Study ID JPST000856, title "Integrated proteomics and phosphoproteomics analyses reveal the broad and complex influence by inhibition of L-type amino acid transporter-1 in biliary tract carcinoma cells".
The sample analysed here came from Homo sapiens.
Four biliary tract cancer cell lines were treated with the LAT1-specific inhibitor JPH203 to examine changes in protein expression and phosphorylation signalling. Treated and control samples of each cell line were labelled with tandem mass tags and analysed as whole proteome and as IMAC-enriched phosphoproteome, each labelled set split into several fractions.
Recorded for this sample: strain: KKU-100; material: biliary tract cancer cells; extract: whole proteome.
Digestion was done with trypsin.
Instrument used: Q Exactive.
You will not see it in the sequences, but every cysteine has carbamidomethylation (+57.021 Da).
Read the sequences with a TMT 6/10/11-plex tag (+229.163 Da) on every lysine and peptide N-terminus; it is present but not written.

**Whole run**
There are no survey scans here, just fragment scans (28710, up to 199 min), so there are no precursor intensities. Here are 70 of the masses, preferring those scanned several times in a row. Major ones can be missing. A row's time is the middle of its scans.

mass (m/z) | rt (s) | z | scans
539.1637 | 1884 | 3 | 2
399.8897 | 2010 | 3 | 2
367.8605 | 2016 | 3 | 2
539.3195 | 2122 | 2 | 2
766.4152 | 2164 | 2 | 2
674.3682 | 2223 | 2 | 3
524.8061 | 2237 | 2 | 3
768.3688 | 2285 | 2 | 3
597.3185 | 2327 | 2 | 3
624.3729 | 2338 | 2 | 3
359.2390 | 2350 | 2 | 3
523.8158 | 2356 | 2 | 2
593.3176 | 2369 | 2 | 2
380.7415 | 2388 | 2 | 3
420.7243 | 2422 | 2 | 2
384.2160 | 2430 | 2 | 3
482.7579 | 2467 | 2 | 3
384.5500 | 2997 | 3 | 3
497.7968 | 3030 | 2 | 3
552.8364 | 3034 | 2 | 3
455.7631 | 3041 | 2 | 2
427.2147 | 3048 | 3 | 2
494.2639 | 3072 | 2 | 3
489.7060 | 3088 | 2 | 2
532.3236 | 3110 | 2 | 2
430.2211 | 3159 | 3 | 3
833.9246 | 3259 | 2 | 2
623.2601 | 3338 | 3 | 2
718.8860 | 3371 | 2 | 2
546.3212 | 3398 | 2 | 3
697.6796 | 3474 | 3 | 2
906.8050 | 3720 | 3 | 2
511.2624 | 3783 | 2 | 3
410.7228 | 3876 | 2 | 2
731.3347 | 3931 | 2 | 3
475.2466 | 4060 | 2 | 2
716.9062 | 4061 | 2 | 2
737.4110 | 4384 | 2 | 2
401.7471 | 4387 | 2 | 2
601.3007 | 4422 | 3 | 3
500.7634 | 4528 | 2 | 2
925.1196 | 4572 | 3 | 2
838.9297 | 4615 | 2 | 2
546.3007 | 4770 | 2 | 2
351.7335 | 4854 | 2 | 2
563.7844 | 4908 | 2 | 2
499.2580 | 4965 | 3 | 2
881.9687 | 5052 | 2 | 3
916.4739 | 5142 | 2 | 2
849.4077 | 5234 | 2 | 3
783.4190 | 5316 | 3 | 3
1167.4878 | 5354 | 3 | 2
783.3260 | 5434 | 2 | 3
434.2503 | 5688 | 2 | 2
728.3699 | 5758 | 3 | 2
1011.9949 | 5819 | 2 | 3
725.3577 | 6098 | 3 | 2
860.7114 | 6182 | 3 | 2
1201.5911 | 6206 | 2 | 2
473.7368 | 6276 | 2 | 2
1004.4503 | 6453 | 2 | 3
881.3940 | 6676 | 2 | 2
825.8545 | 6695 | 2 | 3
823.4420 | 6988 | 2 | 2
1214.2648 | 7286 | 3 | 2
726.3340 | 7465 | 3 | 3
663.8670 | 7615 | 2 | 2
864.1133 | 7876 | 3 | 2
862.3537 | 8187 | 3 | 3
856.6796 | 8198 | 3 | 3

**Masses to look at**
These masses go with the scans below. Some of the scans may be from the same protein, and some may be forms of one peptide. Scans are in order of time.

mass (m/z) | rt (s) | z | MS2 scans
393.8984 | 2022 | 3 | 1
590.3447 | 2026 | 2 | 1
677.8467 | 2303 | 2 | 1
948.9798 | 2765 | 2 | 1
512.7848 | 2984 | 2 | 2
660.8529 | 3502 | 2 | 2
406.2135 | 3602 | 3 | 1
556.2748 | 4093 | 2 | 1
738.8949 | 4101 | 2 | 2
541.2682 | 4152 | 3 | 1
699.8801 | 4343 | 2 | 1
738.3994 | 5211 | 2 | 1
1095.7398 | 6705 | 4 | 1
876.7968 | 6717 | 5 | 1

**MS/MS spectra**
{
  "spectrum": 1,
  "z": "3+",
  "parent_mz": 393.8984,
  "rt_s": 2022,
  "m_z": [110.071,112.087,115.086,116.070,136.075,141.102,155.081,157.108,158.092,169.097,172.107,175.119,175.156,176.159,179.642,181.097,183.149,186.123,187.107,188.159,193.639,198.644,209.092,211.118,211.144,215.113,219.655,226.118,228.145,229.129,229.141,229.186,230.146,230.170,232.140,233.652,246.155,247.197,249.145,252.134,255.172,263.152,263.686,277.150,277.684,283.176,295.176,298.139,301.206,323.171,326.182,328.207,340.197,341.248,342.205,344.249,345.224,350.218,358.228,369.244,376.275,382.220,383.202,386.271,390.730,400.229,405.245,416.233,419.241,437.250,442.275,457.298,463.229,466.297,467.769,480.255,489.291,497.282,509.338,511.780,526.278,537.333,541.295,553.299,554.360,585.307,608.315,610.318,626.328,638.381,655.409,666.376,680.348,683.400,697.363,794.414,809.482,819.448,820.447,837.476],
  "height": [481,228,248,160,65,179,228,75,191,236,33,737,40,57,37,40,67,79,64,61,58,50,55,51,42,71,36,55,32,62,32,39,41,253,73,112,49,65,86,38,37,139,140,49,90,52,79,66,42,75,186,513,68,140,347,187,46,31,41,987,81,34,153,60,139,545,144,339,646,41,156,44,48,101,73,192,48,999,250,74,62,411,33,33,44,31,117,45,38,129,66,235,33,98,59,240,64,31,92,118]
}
Sequences that fit: {"RPAEPGPAR": "near certain, 99%"}
Source protein: Prolyl 3-hydroxylase OGFOD1 (OGFOD1, Q8N543)
Peaks accounted for:
m/z 112.09: Imm-R-NH3
m/z 141.10: PA-CO internal
m/z 155.08: PG internal
m/z 157.11: y(1)-H2O
m/z 158.09: y(1)-NH3
m/z 169.10: PA internal
m/z 172.11: y(3)++
m/z 175.12: y(1)
m/z 193.64: b(1)++
m/z 226.12: GPA internal
m/z 228.15: y(2)-H2O
m/z 229.13: y(2)-NH3
m/z 230.17: cleaved tag
m/z 233.65: b(2)-NH3++
m/z 246.16: y(2)
m/z 249.15: y(5)++
m/z 252.13: PGP internal
m/z 277.68: b(3)++
m/z 298.14: PAE internal
m/z 323.17: PGPA internal
m/z 326.18: y(3)-NH3
m/z 342.21: b(4)++
m/z 382.22: b(5)-NH3++
m/z 383.20: y(4)-NH3
m/z 386.27: b(1)
m/z 390.73: b(5)++
m/z 400.23: y(4)
m/z 419.24: b(6)++
m/z 466.30: b(2)-NH3
m/z 467.77: b(7)++
m/z 480.26: y(5)-NH3
m/z 497.28: y(5)
m/z 537.33: b(3)-NH3
m/z 554.36: b(3)
m/z 608.32: y(6)-H2O
m/z 626.33: y(6)
m/z 655.41: a(4)
m/z 666.38: b(4)-NH3
m/z 683.40: b(4)
m/z 697.36: y(7)
m/z 794.41: y(8)
m/z 809.48: a(6)
m/z 820.45: b(6)-NH3
m/z 837.48: b(6)

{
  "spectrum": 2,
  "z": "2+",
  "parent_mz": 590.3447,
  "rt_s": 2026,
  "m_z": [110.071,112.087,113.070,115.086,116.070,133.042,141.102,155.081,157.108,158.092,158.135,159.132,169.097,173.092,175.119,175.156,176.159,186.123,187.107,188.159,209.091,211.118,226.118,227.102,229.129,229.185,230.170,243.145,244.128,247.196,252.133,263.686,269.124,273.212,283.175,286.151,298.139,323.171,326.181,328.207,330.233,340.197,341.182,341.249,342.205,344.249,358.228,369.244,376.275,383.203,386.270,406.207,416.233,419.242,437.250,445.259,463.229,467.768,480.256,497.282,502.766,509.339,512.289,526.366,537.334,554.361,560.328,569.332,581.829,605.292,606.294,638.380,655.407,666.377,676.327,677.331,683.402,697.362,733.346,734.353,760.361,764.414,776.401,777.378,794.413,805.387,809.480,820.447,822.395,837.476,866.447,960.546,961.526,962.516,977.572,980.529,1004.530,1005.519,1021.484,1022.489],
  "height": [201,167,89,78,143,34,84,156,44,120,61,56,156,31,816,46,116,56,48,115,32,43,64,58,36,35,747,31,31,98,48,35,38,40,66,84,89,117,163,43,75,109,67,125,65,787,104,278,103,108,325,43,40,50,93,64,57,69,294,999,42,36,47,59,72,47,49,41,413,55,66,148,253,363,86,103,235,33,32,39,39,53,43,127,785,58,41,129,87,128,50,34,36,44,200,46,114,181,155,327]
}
Same neutral mass as scan 1, in a different charge state and at about the same time. Shared peaks include scan 1's b(4)++, b(6), b(6)++, b(7)++, y(1), y(5), y(7) and y(8).
Sequences that fit: {"RPAEPGPAR": "near certain, 99%"}
Source protein: Prolyl 3-hydroxylase OGFOD1 (OGFOD1, Q8N543)
Peaks accounted for:
m/z 112.09: Imm-R-NH3
m/z 141.10: PA-CO internal
m/z 155.08: PG internal
m/z 157.11: y(1)-H2O
m/z 158.09: y(1)-NH3
m/z 169.10: PA internal
m/z 175.12: y(1)
m/z 209.09: EP-H2O internal
m/z 226.12: GPA internal
m/z 227.10: EP internal
m/z 229.13: y(2)-NH3
m/z 230.17: cleaved tag
m/z 252.13: PGP internal
m/z 298.14: PAE internal
m/z 323.17: PGPA internal
m/z 326.18: y(3)-NH3
m/z 342.21: b(4)++
m/z 383.20: y(4)-NH3
m/z 386.27: b(1)
m/z 419.24: b(6)++
m/z 467.77: b(7)++
m/z 480.26: y(5)-NH3
m/z 497.28: y(5)
m/z 526.37: a(3)
m/z 537.33: b(3)-NH3
m/z 554.36: b(3)
m/z 581.83: precursor-NH3++
m/z 655.41: a(4)
m/z 666.38: b(4)-NH3
m/z 683.40: b(4)
m/z 697.36: y(7)
m/z 776.40: y(8)-H2O
m/z 794.41: y(8)
m/z 809.48: a(6)
m/z 820.45: b(6)-NH3
m/z 837.48: b(6)

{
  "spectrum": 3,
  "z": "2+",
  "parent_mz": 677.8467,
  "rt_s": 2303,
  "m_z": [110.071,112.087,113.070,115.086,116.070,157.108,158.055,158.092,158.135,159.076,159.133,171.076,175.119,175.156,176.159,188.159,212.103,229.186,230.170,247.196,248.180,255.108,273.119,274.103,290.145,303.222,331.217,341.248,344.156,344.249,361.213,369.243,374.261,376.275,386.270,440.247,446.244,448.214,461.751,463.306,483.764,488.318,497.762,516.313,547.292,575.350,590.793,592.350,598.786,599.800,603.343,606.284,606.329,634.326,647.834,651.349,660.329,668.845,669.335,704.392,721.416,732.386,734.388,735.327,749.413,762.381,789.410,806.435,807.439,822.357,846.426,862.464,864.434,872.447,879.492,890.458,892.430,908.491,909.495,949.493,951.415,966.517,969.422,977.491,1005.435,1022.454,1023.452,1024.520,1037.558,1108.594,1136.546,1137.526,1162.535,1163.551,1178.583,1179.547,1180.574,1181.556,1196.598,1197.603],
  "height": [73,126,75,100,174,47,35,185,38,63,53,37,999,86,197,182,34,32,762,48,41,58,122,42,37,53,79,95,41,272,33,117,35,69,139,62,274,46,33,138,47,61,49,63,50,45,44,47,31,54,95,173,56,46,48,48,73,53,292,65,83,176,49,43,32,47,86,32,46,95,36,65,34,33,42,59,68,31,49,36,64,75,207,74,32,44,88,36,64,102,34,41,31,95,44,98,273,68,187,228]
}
Sequences that fit: {"RFSEGTSADR": "near certain, 99%"}
Source protein: 26S proteasome regulatory subunit 10B (PSMC6, P62333)
Peaks accounted for:
m/z 112.09: Imm-R-NH3
m/z 157.11: y(1)-H2O
m/z 158.09: y(1)-NH3
m/z 175.12: y(1)
m/z 230.17: cleaved tag
m/z 273.12: y(2)-NH3
m/z 274.10: SEG internal
m/z 290.15: y(2)
m/z 344.16: y(3)-NH3
m/z 386.27: b(1)
m/z 448.21: y(4)
m/z 497.76: b(7)++
m/z 516.31: b(2)-NH3
m/z 590.79: b(9)++
m/z 603.34: b(3)-NH3
m/z 606.28: y(6)
m/z 668.85: precursor-H2O++
m/z 669.34: precursor-NH3++
m/z 721.42: a(4)
m/z 732.39: b(4)-NH3
m/z 735.33: y(7)
m/z 749.41: b(4)
m/z 789.41: b(5)-NH3
m/z 806.44: b(5)
m/z 822.36: y(8)
m/z 890.46: b(6)-NH3
m/z 951.42: y(9)-H2O
m/z 969.42: y(9)
m/z 977.49: b(7)-NH3
m/z 1163.55: b(9)-NH3
m/z 1180.57: b(9)
Probably mixed in: TDTSQESK/2 at m/z 677.37, with y(1) 376.28, b(2) 446.24, y(2) 463.31, b(3) 547.29, y(3) 592.35, b(4) 634.33, b(5) 762.38, y(5) 807.44, y(6) 908.49

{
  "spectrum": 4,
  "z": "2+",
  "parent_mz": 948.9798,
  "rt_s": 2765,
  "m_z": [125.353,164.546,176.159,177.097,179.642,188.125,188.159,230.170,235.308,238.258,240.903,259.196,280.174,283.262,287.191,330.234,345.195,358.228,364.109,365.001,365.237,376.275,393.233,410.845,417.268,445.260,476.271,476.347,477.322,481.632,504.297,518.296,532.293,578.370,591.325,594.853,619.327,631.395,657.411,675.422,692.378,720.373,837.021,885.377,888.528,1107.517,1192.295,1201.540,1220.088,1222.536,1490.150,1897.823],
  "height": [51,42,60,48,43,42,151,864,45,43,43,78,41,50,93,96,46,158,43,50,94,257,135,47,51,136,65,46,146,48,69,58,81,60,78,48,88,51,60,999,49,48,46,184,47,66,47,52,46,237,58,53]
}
Sequences that fit: {"GASSSTNDASDPTTK": "near certain, 99%"}
Source protein: Carboxypeptidase D (CPD, O75976)
Peaks accounted for:
m/z 230.17: cleaved tag
m/z 259.20: a(1)
m/z 287.19: b(1)
m/z 330.23: a(2)
m/z 358.23: b(2)
m/z 376.28: y(1)
m/z 417.27: a(3)
m/z 445.26: b(3)
m/z 477.32: y(2)
m/z 504.30: a(4)
m/z 532.29: b(4)
m/z 578.37: y(3)
m/z 591.33: a(5)
m/z 619.33: b(5)
m/z 657.41: y(4)-H2O
m/z 675.42: y(4)
m/z 692.38: a(6)
m/z 720.37: b(6)
m/z 1107.52: b(10)
m/z 1222.54: b(11)

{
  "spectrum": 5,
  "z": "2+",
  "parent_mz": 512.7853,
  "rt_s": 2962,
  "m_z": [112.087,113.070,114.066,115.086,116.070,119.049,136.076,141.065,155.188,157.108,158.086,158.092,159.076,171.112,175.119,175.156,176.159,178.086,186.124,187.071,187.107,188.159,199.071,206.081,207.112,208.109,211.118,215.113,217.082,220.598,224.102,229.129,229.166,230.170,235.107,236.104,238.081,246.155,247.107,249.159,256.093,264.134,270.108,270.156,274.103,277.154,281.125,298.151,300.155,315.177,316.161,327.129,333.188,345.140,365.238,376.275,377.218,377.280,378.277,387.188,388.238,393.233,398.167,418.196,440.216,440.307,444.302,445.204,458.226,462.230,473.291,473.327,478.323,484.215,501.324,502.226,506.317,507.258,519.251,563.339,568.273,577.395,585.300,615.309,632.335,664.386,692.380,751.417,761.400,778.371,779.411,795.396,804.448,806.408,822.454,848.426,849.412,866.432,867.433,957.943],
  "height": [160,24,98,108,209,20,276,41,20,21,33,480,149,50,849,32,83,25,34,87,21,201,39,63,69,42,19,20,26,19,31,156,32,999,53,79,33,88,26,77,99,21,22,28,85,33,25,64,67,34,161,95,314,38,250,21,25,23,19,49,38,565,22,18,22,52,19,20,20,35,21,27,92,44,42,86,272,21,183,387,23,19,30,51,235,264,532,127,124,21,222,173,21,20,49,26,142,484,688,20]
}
Sequences that fit: {"YIGESAR": "near certain, 99%"}
Source protein: 26S proteasome regulatory subunit 10B (PSMC6, P62333)
Peaks accounted for:
m/z 112.09: Imm-R-NH3
m/z 136.08: Imm-Y
m/z 141.07: SA-H2O internal
m/z 157.11: y(1)-H2O
m/z 158.09: y(1)-NH3
m/z 159.08: SA internal
m/z 171.11: IG internal
m/z 175.12: y(1)
m/z 187.07: GE internal
m/z 199.07: ES-H2O internal
m/z 217.08: ES internal
m/z 229.13: y(2)-NH3
m/z 230.17: cleaved tag
m/z 246.16: y(2)
m/z 256.09: GES-H2O internal
m/z 274.10: GES internal
m/z 300.16: IGE internal
m/z 315.18: y(3)-H2O
m/z 316.16: y(3)-NH3
m/z 333.19: y(3)
m/z 345.14: GESA internal
m/z 365.24: a(1)
m/z 387.19: IGES internal
m/z 393.23: b(1)
m/z 445.20: y(4)-NH3
m/z 462.23: y(4)
m/z 478.32: a(2)
m/z 502.23: y(5)-NH3
m/z 506.32: b(2)
m/z 519.25: y(5)
m/z 563.34: b(3)
m/z 615.31: y(6)-NH3
m/z 632.34: y(6)
m/z 664.39: a(4)
m/z 692.38: b(4)
m/z 751.42: a(5)
m/z 761.40: b(5)-H2O
m/z 779.41: b(5)

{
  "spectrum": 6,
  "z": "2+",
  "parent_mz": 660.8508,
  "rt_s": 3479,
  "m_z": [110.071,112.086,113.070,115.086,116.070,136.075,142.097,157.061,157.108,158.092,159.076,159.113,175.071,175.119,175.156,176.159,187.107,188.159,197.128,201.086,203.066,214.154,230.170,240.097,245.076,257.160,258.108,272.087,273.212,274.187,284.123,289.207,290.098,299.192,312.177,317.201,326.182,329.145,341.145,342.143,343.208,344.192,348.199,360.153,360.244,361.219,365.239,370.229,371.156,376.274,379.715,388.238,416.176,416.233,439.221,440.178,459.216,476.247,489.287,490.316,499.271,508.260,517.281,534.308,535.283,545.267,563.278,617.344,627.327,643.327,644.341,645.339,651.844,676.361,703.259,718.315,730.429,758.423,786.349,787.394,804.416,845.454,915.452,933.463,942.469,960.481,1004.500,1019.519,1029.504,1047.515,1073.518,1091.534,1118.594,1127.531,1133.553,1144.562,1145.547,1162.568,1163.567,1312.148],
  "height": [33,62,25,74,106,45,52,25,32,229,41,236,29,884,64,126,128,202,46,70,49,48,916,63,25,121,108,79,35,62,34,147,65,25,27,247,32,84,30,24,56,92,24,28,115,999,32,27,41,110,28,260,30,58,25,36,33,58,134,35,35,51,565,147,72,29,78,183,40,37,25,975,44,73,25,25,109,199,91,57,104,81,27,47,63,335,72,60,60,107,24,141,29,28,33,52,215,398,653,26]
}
Sequences that fit: {"SAEQISDSVR": "near certain, 99%"}
Source protein: Protein SCO2 homolog, mitochondrial (SCO2, O43819)
Peaks accounted for:
m/z 112.09: Imm-R-NH3
m/z 157.11: y(1)-H2O
m/z 158.09: y(1)-NH3
m/z 159.11: SV-CO internal
m/z 175.07: SD-CO internal
m/z 175.12: y(1)
m/z 187.11: SV internal
m/z 201.09: AE internal
m/z 203.07: SD internal
m/z 230.17: cleaved tag
m/z 240.10: EQ-H2O internal
m/z 257.16: y(2)-NH3
m/z 258.11: EQ internal
m/z 272.09: SDS-H2O internal
m/z 274.19: y(2)
m/z 289.21: a(1)
m/z 290.10: SDS internal
m/z 317.20: b(1)
m/z 329.15: AEQ internal
m/z 343.21: y(3)-H2O
m/z 344.19: y(3)-NH3
m/z 360.24: a(2)
m/z 361.22: y(3)
m/z 370.23: b(2)-H2O
m/z 388.24: b(2)
m/z 459.22: y(4)-NH3
m/z 476.25: y(4)
m/z 489.29: a(3)
m/z 499.27: b(3)-H2O
m/z 517.28: b(3)
m/z 545.27: y(5)-H2O
m/z 563.28: y(5)
m/z 617.34: a(4)
m/z 627.33: b(4)-H2O
m/z 645.34: b(4)
m/z 651.84: precursor-H2O++
m/z 676.36: y(6)
m/z 730.43: a(5)
m/z 758.42: b(5)
m/z 787.39: y(7)-NH3
m/z 804.42: y(7)
m/z 845.45: b(6)
m/z 915.45: y(8)-H2O
m/z 933.46: y(8)
m/z 942.47: b(7)-H2O
m/z 960.48: b(7)
m/z 1004.50: y(9)
m/z 1019.52: a(8)
m/z 1029.50: b(8)-H2O
m/z 1047.52: b(8)

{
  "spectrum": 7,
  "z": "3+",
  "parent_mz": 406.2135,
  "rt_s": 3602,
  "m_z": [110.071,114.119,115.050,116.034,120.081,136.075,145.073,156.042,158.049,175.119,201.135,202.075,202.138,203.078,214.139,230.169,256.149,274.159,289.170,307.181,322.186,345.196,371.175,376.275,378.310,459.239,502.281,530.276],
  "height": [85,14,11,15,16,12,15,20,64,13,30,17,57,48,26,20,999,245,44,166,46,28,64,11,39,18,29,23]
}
Sequences that fit: {"N[+0.9840]GGAHLDFR": "likely, 70%"}
Source protein: SH3 and multiple ankyrin repeat domains protein 2 (SHANK2, Q9UPX8) (or a close relative), if the peptide is right
Peaks accounted for:
m/z 110.07: Imm-H
m/z 120.08: Imm-F
m/z 175.12: y(1)
m/z 230.17: cleaved tag
m/z 322.19: y(2)
m/z 345.20: b(1)
m/z 459.24: b(3)
m/z 502.28: a(4)
m/z 530.28: b(4)

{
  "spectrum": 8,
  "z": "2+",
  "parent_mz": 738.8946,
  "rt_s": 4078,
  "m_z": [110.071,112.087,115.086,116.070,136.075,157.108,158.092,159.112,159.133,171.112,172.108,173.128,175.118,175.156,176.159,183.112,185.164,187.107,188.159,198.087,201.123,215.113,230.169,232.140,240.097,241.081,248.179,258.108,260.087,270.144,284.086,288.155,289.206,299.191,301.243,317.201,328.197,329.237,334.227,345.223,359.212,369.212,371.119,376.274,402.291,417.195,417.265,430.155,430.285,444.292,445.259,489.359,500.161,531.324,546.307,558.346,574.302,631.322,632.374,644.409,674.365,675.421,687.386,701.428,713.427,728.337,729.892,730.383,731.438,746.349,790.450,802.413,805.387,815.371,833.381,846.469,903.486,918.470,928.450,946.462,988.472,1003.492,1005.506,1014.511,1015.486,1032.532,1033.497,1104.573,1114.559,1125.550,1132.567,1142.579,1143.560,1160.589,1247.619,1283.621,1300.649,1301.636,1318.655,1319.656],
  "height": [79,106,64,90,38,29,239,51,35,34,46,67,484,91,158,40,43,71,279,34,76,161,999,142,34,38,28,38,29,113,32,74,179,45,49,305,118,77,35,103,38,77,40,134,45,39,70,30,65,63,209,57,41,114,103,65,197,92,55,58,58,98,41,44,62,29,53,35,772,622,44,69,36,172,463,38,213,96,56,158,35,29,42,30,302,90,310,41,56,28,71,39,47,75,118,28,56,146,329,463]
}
Sequences that fit: {"SQEGDSISVIGR": "near certain, 99%"}
Source protein: Carboxypeptidase D (CPD, O75976)
Peaks accounted for:
m/z 112.09: Imm-R-NH3
m/z 157.11: y(1)-H2O
m/z 158.09: y(1)-NH3
m/z 159.11: SV-CO internal
m/z 171.11: IG internal
m/z 173.13: SI-CO internal
m/z 175.12: y(1)
m/z 183.11: SI-H2O internal
m/z 187.11: SV internal
m/z 201.12: SI internal
m/z 215.11: y(2)-NH3
m/z 230.17: cleaved tag
m/z 232.14: y(2)
m/z 240.10: QE-H2O internal
m/z 258.11: QE internal
m/z 260.09: GDS internal
m/z 270.14: SIS-H2O internal
m/z 288.16: SIS internal
m/z 289.21: a(1)
m/z 317.20: b(1)
m/z 328.20: y(3)-NH3
m/z 345.22: y(3)
m/z 417.27: a(2)
m/z 430.16: QEGD internal
m/z 444.29: y(4)
m/z 445.26: b(2)
m/z 531.32: y(5)
m/z 546.31: a(3)
m/z 574.30: b(3)
m/z 631.32: b(4)
m/z 644.41: y(6)
m/z 713.43: y(7)-H2O
m/z 728.34: b(5)-H2O
m/z 729.89: precursor-H2O++
m/z 730.38: precursor-NH3++
m/z 731.44: y(7)
m/z 746.35: b(5)
m/z 805.39: a(6)
m/z 815.37: b(6)-H2O
m/z 833.38: b(6)
m/z 846.47: y(8)
m/z 903.49: y(9)
m/z 918.47: a(7)
m/z 928.45: b(7)-H2O
m/z 946.46: b(7)
m/z 1005.51: a(8)
m/z 1014.51: y(10)-H2O
m/z 1015.49: b(8)-H2O
m/z 1032.53: y(10)
m/z 1033.50: b(8)
m/z 1104.57: a(9)
m/z 1114.56: b(9)-H2O
m/z 1132.57: b(9)
m/z 1142.58: y(11)-H2O
m/z 1143.56: y(11)-NH3
m/z 1160.59: y(11)

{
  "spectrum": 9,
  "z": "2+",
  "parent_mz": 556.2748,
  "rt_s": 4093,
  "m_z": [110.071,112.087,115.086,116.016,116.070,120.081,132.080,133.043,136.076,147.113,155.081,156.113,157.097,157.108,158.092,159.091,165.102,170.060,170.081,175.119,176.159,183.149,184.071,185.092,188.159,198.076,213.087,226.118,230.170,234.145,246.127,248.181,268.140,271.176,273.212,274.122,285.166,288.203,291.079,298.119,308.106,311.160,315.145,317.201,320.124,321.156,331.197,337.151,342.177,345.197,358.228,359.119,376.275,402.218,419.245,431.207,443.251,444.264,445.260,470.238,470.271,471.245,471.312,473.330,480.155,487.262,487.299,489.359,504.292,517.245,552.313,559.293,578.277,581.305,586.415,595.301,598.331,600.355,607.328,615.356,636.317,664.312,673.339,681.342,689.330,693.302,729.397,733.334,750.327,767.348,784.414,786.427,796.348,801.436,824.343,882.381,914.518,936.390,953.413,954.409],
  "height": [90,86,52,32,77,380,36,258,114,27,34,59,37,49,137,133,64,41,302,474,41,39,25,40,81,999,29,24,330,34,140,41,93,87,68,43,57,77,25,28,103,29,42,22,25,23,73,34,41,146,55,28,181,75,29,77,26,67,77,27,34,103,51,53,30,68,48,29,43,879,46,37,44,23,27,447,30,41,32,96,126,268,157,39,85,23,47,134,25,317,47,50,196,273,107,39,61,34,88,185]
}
Sequences that fit: {"DGDFCIR": "near certain, 99%"}
Source protein: Calpain-2 catalytic subunit (CAPN2, P17655)
Peaks accounted for:
m/z 112.09: Imm-R-NH3
m/z 120.08: Imm-F
m/z 133.04: Imm-C(cam)
m/z 157.11: y(1)-H2O
m/z 158.09: y(1)-NH3
m/z 175.12: y(1)
m/z 230.17: cleaved tag
m/z 271.18: y(2)-NH3
m/z 288.20: y(2)
m/z 317.20: a(1)
m/z 320.12: GDF internal
m/z 345.20: b(1)
m/z 402.22: b(2)
m/z 431.21: y(3)-NH3
m/z 480.16: GDFC internal
m/z 517.25: b(3)
m/z 578.28: y(4)-NH3
m/z 595.30: y(4)
m/z 636.32: a(4)
m/z 664.31: b(4)
m/z 693.30: y(5)-NH3
m/z 750.33: y(6)-NH3
m/z 767.35: y(6)
m/z 796.35: a(5)
m/z 824.34: b(5)

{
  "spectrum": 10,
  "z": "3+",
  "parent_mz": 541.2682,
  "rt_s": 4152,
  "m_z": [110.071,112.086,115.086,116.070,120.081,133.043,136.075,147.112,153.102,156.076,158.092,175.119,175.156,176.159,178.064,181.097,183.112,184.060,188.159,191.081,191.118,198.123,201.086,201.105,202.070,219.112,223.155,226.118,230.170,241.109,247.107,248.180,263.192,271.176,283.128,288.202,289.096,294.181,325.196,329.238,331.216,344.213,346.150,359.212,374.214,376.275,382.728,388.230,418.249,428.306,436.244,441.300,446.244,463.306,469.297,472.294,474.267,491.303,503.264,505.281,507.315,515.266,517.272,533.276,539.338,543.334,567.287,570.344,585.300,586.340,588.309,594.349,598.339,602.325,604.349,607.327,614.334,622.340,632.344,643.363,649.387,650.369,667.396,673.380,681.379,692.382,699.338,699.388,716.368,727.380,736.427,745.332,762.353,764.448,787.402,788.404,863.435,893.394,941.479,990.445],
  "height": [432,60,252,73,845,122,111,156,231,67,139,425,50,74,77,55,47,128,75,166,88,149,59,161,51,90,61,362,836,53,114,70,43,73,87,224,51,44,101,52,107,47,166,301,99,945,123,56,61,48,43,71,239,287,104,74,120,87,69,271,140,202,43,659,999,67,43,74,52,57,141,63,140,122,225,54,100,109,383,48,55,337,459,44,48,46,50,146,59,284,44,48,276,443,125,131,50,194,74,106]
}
Sequences that fit: {"ESSVPMCQGELR": "near certain, 99%"}
Source protein: Prolyl 3-hydroxylase OGFOD1 (OGFOD1, Q8N543)
Peaks accounted for:
m/z 112.09: Imm-R-NH3
m/z 133.04: Imm-C(cam)
m/z 158.09: y(1)-NH3
m/z 175.12: y(1)
m/z 230.17: cleaved tag
m/z 271.18: y(2)-NH3
m/z 288.20: y(2)
m/z 331.22: a(1)
m/z 359.21: b(1)
m/z 418.25: a(2)
m/z 446.24: b(2)
m/z 474.27: y(4)
m/z 505.28: a(3)
m/z 515.27: b(3)-H2O
m/z 533.28: b(3)
m/z 585.30: y(5)-NH3
m/z 602.33: y(5)
m/z 604.35: a(4)
m/z 614.33: b(4)-H2O
m/z 632.34: b(4)
m/z 745.33: y(6)-NH3
m/z 762.35: y(6)
m/z 893.39: y(7)
m/z 990.45: y(8)

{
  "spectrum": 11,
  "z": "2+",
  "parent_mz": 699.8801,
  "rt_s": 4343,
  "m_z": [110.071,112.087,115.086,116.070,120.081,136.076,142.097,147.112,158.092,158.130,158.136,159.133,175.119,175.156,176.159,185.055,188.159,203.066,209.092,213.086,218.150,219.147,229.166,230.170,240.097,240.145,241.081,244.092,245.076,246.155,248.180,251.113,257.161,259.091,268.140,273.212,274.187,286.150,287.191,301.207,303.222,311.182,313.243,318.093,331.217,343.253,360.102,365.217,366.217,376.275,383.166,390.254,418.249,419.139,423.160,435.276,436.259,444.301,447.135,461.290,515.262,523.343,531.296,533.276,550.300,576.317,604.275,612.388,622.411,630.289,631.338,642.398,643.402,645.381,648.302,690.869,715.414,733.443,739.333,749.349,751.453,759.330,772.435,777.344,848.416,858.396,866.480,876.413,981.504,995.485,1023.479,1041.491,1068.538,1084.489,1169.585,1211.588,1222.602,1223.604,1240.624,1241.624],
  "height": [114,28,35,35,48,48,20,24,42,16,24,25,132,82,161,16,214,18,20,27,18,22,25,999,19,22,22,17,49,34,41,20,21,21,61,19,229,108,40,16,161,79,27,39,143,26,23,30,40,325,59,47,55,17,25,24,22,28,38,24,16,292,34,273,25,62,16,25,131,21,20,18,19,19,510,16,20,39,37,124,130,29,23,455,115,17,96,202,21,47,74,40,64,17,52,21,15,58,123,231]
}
Sequences that fit: {"TSDDEVFK": "near certain, 99%"}
Source protein: Carboxypeptidase D (CPD, O75976)
Peaks accounted for:
m/z 120.08: Imm-F
m/z 185.06: SD-H2O internal
m/z 203.07: SD internal
m/z 230.17: cleaved tag
m/z 245.08: DE internal
m/z 303.22: a(1)
m/z 318.09: SDD internal
m/z 331.22: b(1)
m/z 360.10: DDE internal
m/z 376.28: y(1)
m/z 390.25: a(2)
m/z 418.25: b(2)
m/z 447.14: SDDE internal
m/z 515.26: b(3)-H2O
m/z 523.34: y(2)
m/z 533.28: b(3)
m/z 622.41: y(3)
m/z 630.29: b(4)-H2O
m/z 648.30: b(4)
m/z 690.87: precursor-H2O++
m/z 733.44: y(4)-H2O
m/z 749.35: a(5)
m/z 751.45: y(4)
m/z 759.33: b(5)-H2O
m/z 777.34: b(5)
m/z 848.42: a(6)
m/z 858.40: b(6)-H2O
m/z 866.48: y(5)
m/z 876.41: b(6)
m/z 981.50: y(6)
m/z 995.49: a(7)
m/z 1023.48: b(7)
m/z 1068.54: y(7)

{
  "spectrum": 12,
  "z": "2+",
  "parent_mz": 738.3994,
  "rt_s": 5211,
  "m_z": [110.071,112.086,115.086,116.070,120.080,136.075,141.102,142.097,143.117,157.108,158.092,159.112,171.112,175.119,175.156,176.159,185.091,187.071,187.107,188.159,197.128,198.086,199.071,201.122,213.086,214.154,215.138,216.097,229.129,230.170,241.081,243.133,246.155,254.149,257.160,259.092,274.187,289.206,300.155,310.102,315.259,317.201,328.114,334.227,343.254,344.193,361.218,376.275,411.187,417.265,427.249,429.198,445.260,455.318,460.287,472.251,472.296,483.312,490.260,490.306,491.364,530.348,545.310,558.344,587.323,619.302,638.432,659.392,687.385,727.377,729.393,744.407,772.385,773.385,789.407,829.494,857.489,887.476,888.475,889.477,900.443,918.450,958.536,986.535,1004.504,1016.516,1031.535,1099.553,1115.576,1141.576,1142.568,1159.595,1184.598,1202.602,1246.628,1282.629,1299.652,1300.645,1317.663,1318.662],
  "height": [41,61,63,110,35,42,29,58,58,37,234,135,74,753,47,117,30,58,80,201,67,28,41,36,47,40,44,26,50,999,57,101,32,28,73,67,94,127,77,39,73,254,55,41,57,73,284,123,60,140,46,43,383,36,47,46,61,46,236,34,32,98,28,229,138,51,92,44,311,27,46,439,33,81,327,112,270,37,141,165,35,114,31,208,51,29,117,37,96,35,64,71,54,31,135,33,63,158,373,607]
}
Sequences that fit: {"SQLEGLEESVR": "near certain, 99%"}
Source protein: Plexin-B2 (PLXNB2, O15031)
Peaks accounted for:
m/z 112.09: Imm-R-NH3
m/z 143.12: GL-CO internal
m/z 157.11: y(1)-H2O
m/z 158.09: y(1)-NH3
m/z 159.11: SV-CO internal
m/z 171.11: GL internal
m/z 175.12: y(1)
m/z 187.07: EG internal
m/z 187.11: SV internal
m/z 215.14: LE-CO internal
m/z 230.17: cleaved tag
m/z 241.08: EE-H2O internal
m/z 243.13: LE internal
m/z 257.16: y(2)-NH3
m/z 259.09: EE internal
m/z 274.19: y(2)
m/z 289.21: a(1)
m/z 300.16: LEG internal
m/z 317.20: b(1)
m/z 344.19: y(3)-NH3
m/z 361.22: y(3)
m/z 417.27: a(2)
m/z 427.25: b(2)-H2O
m/z 429.20: EGLE internal
m/z 445.26: b(2)
m/z 472.25: y(4)-H2O
m/z 490.26: y(4)
m/z 530.35: a(3)
m/z 558.34: b(3)
m/z 619.30: y(5)
m/z 659.39: a(4)
m/z 687.39: b(4)
m/z 727.38: b(5)-NH3
m/z 729.39: precursor-H2O++
m/z 744.41: b(5)
m/z 772.39: y(7)-NH3
m/z 789.41: y(7)
m/z 829.49: a(6)
m/z 857.49: b(6)
m/z 900.44: y(8)-H2O
m/z 918.45: y(8)
m/z 958.54: a(7)
m/z 986.54: b(7)
m/z 1031.54: y(9)
m/z 1115.58: b(8)
m/z 1141.58: y(10)-H2O
m/z 1142.57: y(10)-NH3
m/z 1159.60: y(10)
m/z 1184.60: b(9)-H2O
m/z 1202.60: b(9)

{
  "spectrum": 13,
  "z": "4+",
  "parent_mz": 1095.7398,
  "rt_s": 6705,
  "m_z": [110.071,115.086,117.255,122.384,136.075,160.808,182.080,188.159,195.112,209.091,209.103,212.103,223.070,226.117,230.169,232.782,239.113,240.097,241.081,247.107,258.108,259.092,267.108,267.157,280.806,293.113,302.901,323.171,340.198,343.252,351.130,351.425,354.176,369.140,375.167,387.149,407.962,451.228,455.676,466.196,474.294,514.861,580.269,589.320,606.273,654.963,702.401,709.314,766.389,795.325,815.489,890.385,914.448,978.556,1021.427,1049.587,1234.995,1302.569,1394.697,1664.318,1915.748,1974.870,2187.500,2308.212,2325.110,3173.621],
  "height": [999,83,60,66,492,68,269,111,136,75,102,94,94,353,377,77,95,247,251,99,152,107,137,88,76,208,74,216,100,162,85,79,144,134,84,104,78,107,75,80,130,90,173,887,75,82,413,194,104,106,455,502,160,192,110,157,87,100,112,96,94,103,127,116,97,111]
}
Sequences that fit: {"LMDILYASEEHEGHTEEPEAEEQAHEQQPPQQEEY": "very likely, 90%"}
Source protein: Microtubule-associated protein RP/EB family member 2 (MAPRE2, Q15555)
Peaks accounted for:
m/z 110.07: Imm-H
m/z 136.08: Imm-Y
m/z 182.08: y(1)
m/z 195.11: PP internal
m/z 209.10: AH internal
m/z 226.12: QP internal
m/z 230.17: cleaved tag
m/z 239.11: HT internal
m/z 240.10: EQ-H2O internal
m/z 241.08: EE-H2O internal
m/z 258.11: EQ internal
m/z 259.09: EE internal
m/z 267.11: EH internal
m/z 293.11: y(2)-H2O
m/z 323.17: QPP internal
m/z 343.25: b(1)
m/z 354.18: QQP internal
m/z 369.14: EEQ-H2O internal
m/z 387.15: EEQ internal
m/z 451.23: QQPP internal
m/z 474.29: b(2)
m/z 580.27: PPQQE internal
m/z 589.32: b(3)
m/z 702.40: b(4)
m/z 709.31: PPQQEE internal
m/z 766.39: b(11)++
m/z 815.49: b(5)
m/z 890.39: y(7)
m/z 978.56: b(6)
m/z 1049.59: b(7)
m/z 1394.70: b(10)

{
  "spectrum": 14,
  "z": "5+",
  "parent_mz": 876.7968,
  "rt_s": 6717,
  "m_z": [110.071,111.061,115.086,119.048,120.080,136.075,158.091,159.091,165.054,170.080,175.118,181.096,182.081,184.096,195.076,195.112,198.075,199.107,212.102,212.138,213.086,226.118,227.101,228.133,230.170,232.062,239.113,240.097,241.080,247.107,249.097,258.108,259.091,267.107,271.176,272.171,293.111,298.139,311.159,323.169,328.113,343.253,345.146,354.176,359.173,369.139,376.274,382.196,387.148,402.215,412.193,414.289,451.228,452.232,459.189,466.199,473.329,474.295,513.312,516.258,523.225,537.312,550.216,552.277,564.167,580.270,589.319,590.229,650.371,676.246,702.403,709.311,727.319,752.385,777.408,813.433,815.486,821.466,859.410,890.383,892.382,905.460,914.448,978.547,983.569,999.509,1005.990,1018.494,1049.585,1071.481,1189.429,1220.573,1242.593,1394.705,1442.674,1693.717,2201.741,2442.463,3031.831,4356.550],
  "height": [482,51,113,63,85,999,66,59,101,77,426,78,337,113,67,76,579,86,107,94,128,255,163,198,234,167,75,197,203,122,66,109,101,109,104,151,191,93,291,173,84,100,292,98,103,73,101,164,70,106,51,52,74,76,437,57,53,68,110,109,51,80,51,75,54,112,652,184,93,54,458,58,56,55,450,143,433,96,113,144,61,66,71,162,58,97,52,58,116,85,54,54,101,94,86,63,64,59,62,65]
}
Same neutral mass as scan 13, in a different charge state and at about the same time. The peaks in common include that scan's b(3), b(4), b(5), b(6), b(7), b(10), y(1) and y(7).
Sequences that fit: {"LMDILYASEEHEGHTEEPEAEEQAHEQQPPQQEEY": "very likely, 90%"}
Source protein: Microtubule-associated protein RP/EB family member 2 (MAPRE2, Q15555)
Peaks accounted for:
m/z 110.07: Imm-H
m/z 136.08: Imm-Y
m/z 182.08: y(1)
m/z 230.17: cleaved tag
m/z 293.11: y(2)-H2O
m/z 298.14: PEA internal
m/z 323.17: QPP internal
m/z 343.25: b(1)
m/z 354.18: QQP internal
m/z 369.14: EEQ-H2O internal
m/z 387.15: EEQ internal
m/z 451.23: QQPP internal
m/z 466.20: EQAH internal
m/z 474.30: b(2)
m/z 523.23: HEQQ internal
m/z 550.22: y(4)-H2O
m/z 580.27: PPQQE internal
m/z 589.32: b(3)
m/z 702.40: b(4)
m/z 709.31: PPQQEE internal
m/z 815.49: b(5)
m/z 859.41: b(13)++
m/z 890.38: y(7)
m/z 978.55: b(6)
m/z 1049.59: b(7)
m/z 1394.71: b(10)

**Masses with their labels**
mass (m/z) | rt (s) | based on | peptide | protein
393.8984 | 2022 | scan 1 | RPAEPGPAR | OGFOD1
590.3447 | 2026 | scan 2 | RPAEPGPAR | OGFOD1
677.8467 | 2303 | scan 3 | RFSEGTSADR | PSMC6
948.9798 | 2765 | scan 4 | GASSSTNDASDPTTK | CPD
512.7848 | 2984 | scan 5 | YIGESAR | PSMC6
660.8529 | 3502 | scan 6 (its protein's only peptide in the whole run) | SAEQISDSVR | SCO2 (rests on one peptide)
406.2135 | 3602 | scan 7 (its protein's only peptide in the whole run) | N[+0.9840]GGAHLDFR (uncertain) | SHANK2 (or a close relative), if the peptide is right (rests on one peptide)
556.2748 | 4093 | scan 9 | DGDFCIR | CAPN2
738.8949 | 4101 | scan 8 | SQEGDSISVIGR | CPD
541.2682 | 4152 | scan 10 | ESSVPMCQGELR | OGFOD1
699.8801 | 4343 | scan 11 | TSDDEVFK | CPD
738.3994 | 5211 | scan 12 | SQLEGLEESVR | PLXNB2
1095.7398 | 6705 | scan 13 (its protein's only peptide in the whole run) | LMDILYASEEHEGHTEEPEAEEQAHEQQPPQQEEY | MAPRE2 (rests on one peptide)
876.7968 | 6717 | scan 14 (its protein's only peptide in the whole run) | LMDILYASEEHEGHTEEPEAEEQAHEQQPPQQEEY | MAPRE2 (rests on one peptide)

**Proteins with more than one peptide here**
- Scans 1, 2 and 10: 2 peptides of Prolyl 3-hydroxylase OGFOD1 (OGFOD1, Q8N543). These scans cover residues 5-13 and 429-440 of its 542 residues.
- Scans 3 and 5: 2 peptides of 26S proteasome regulatory subunit 10B (PSMC6, P62333). These scans cover residues 207-213 and 242-251 of its 389 residues.
- Scans 4, 8 and 11: 3 peptides of Carboxypeptidase D (CPD, O75976). These scans cover residues 282-289, 614-625 and 886-900 of its 1380 residues.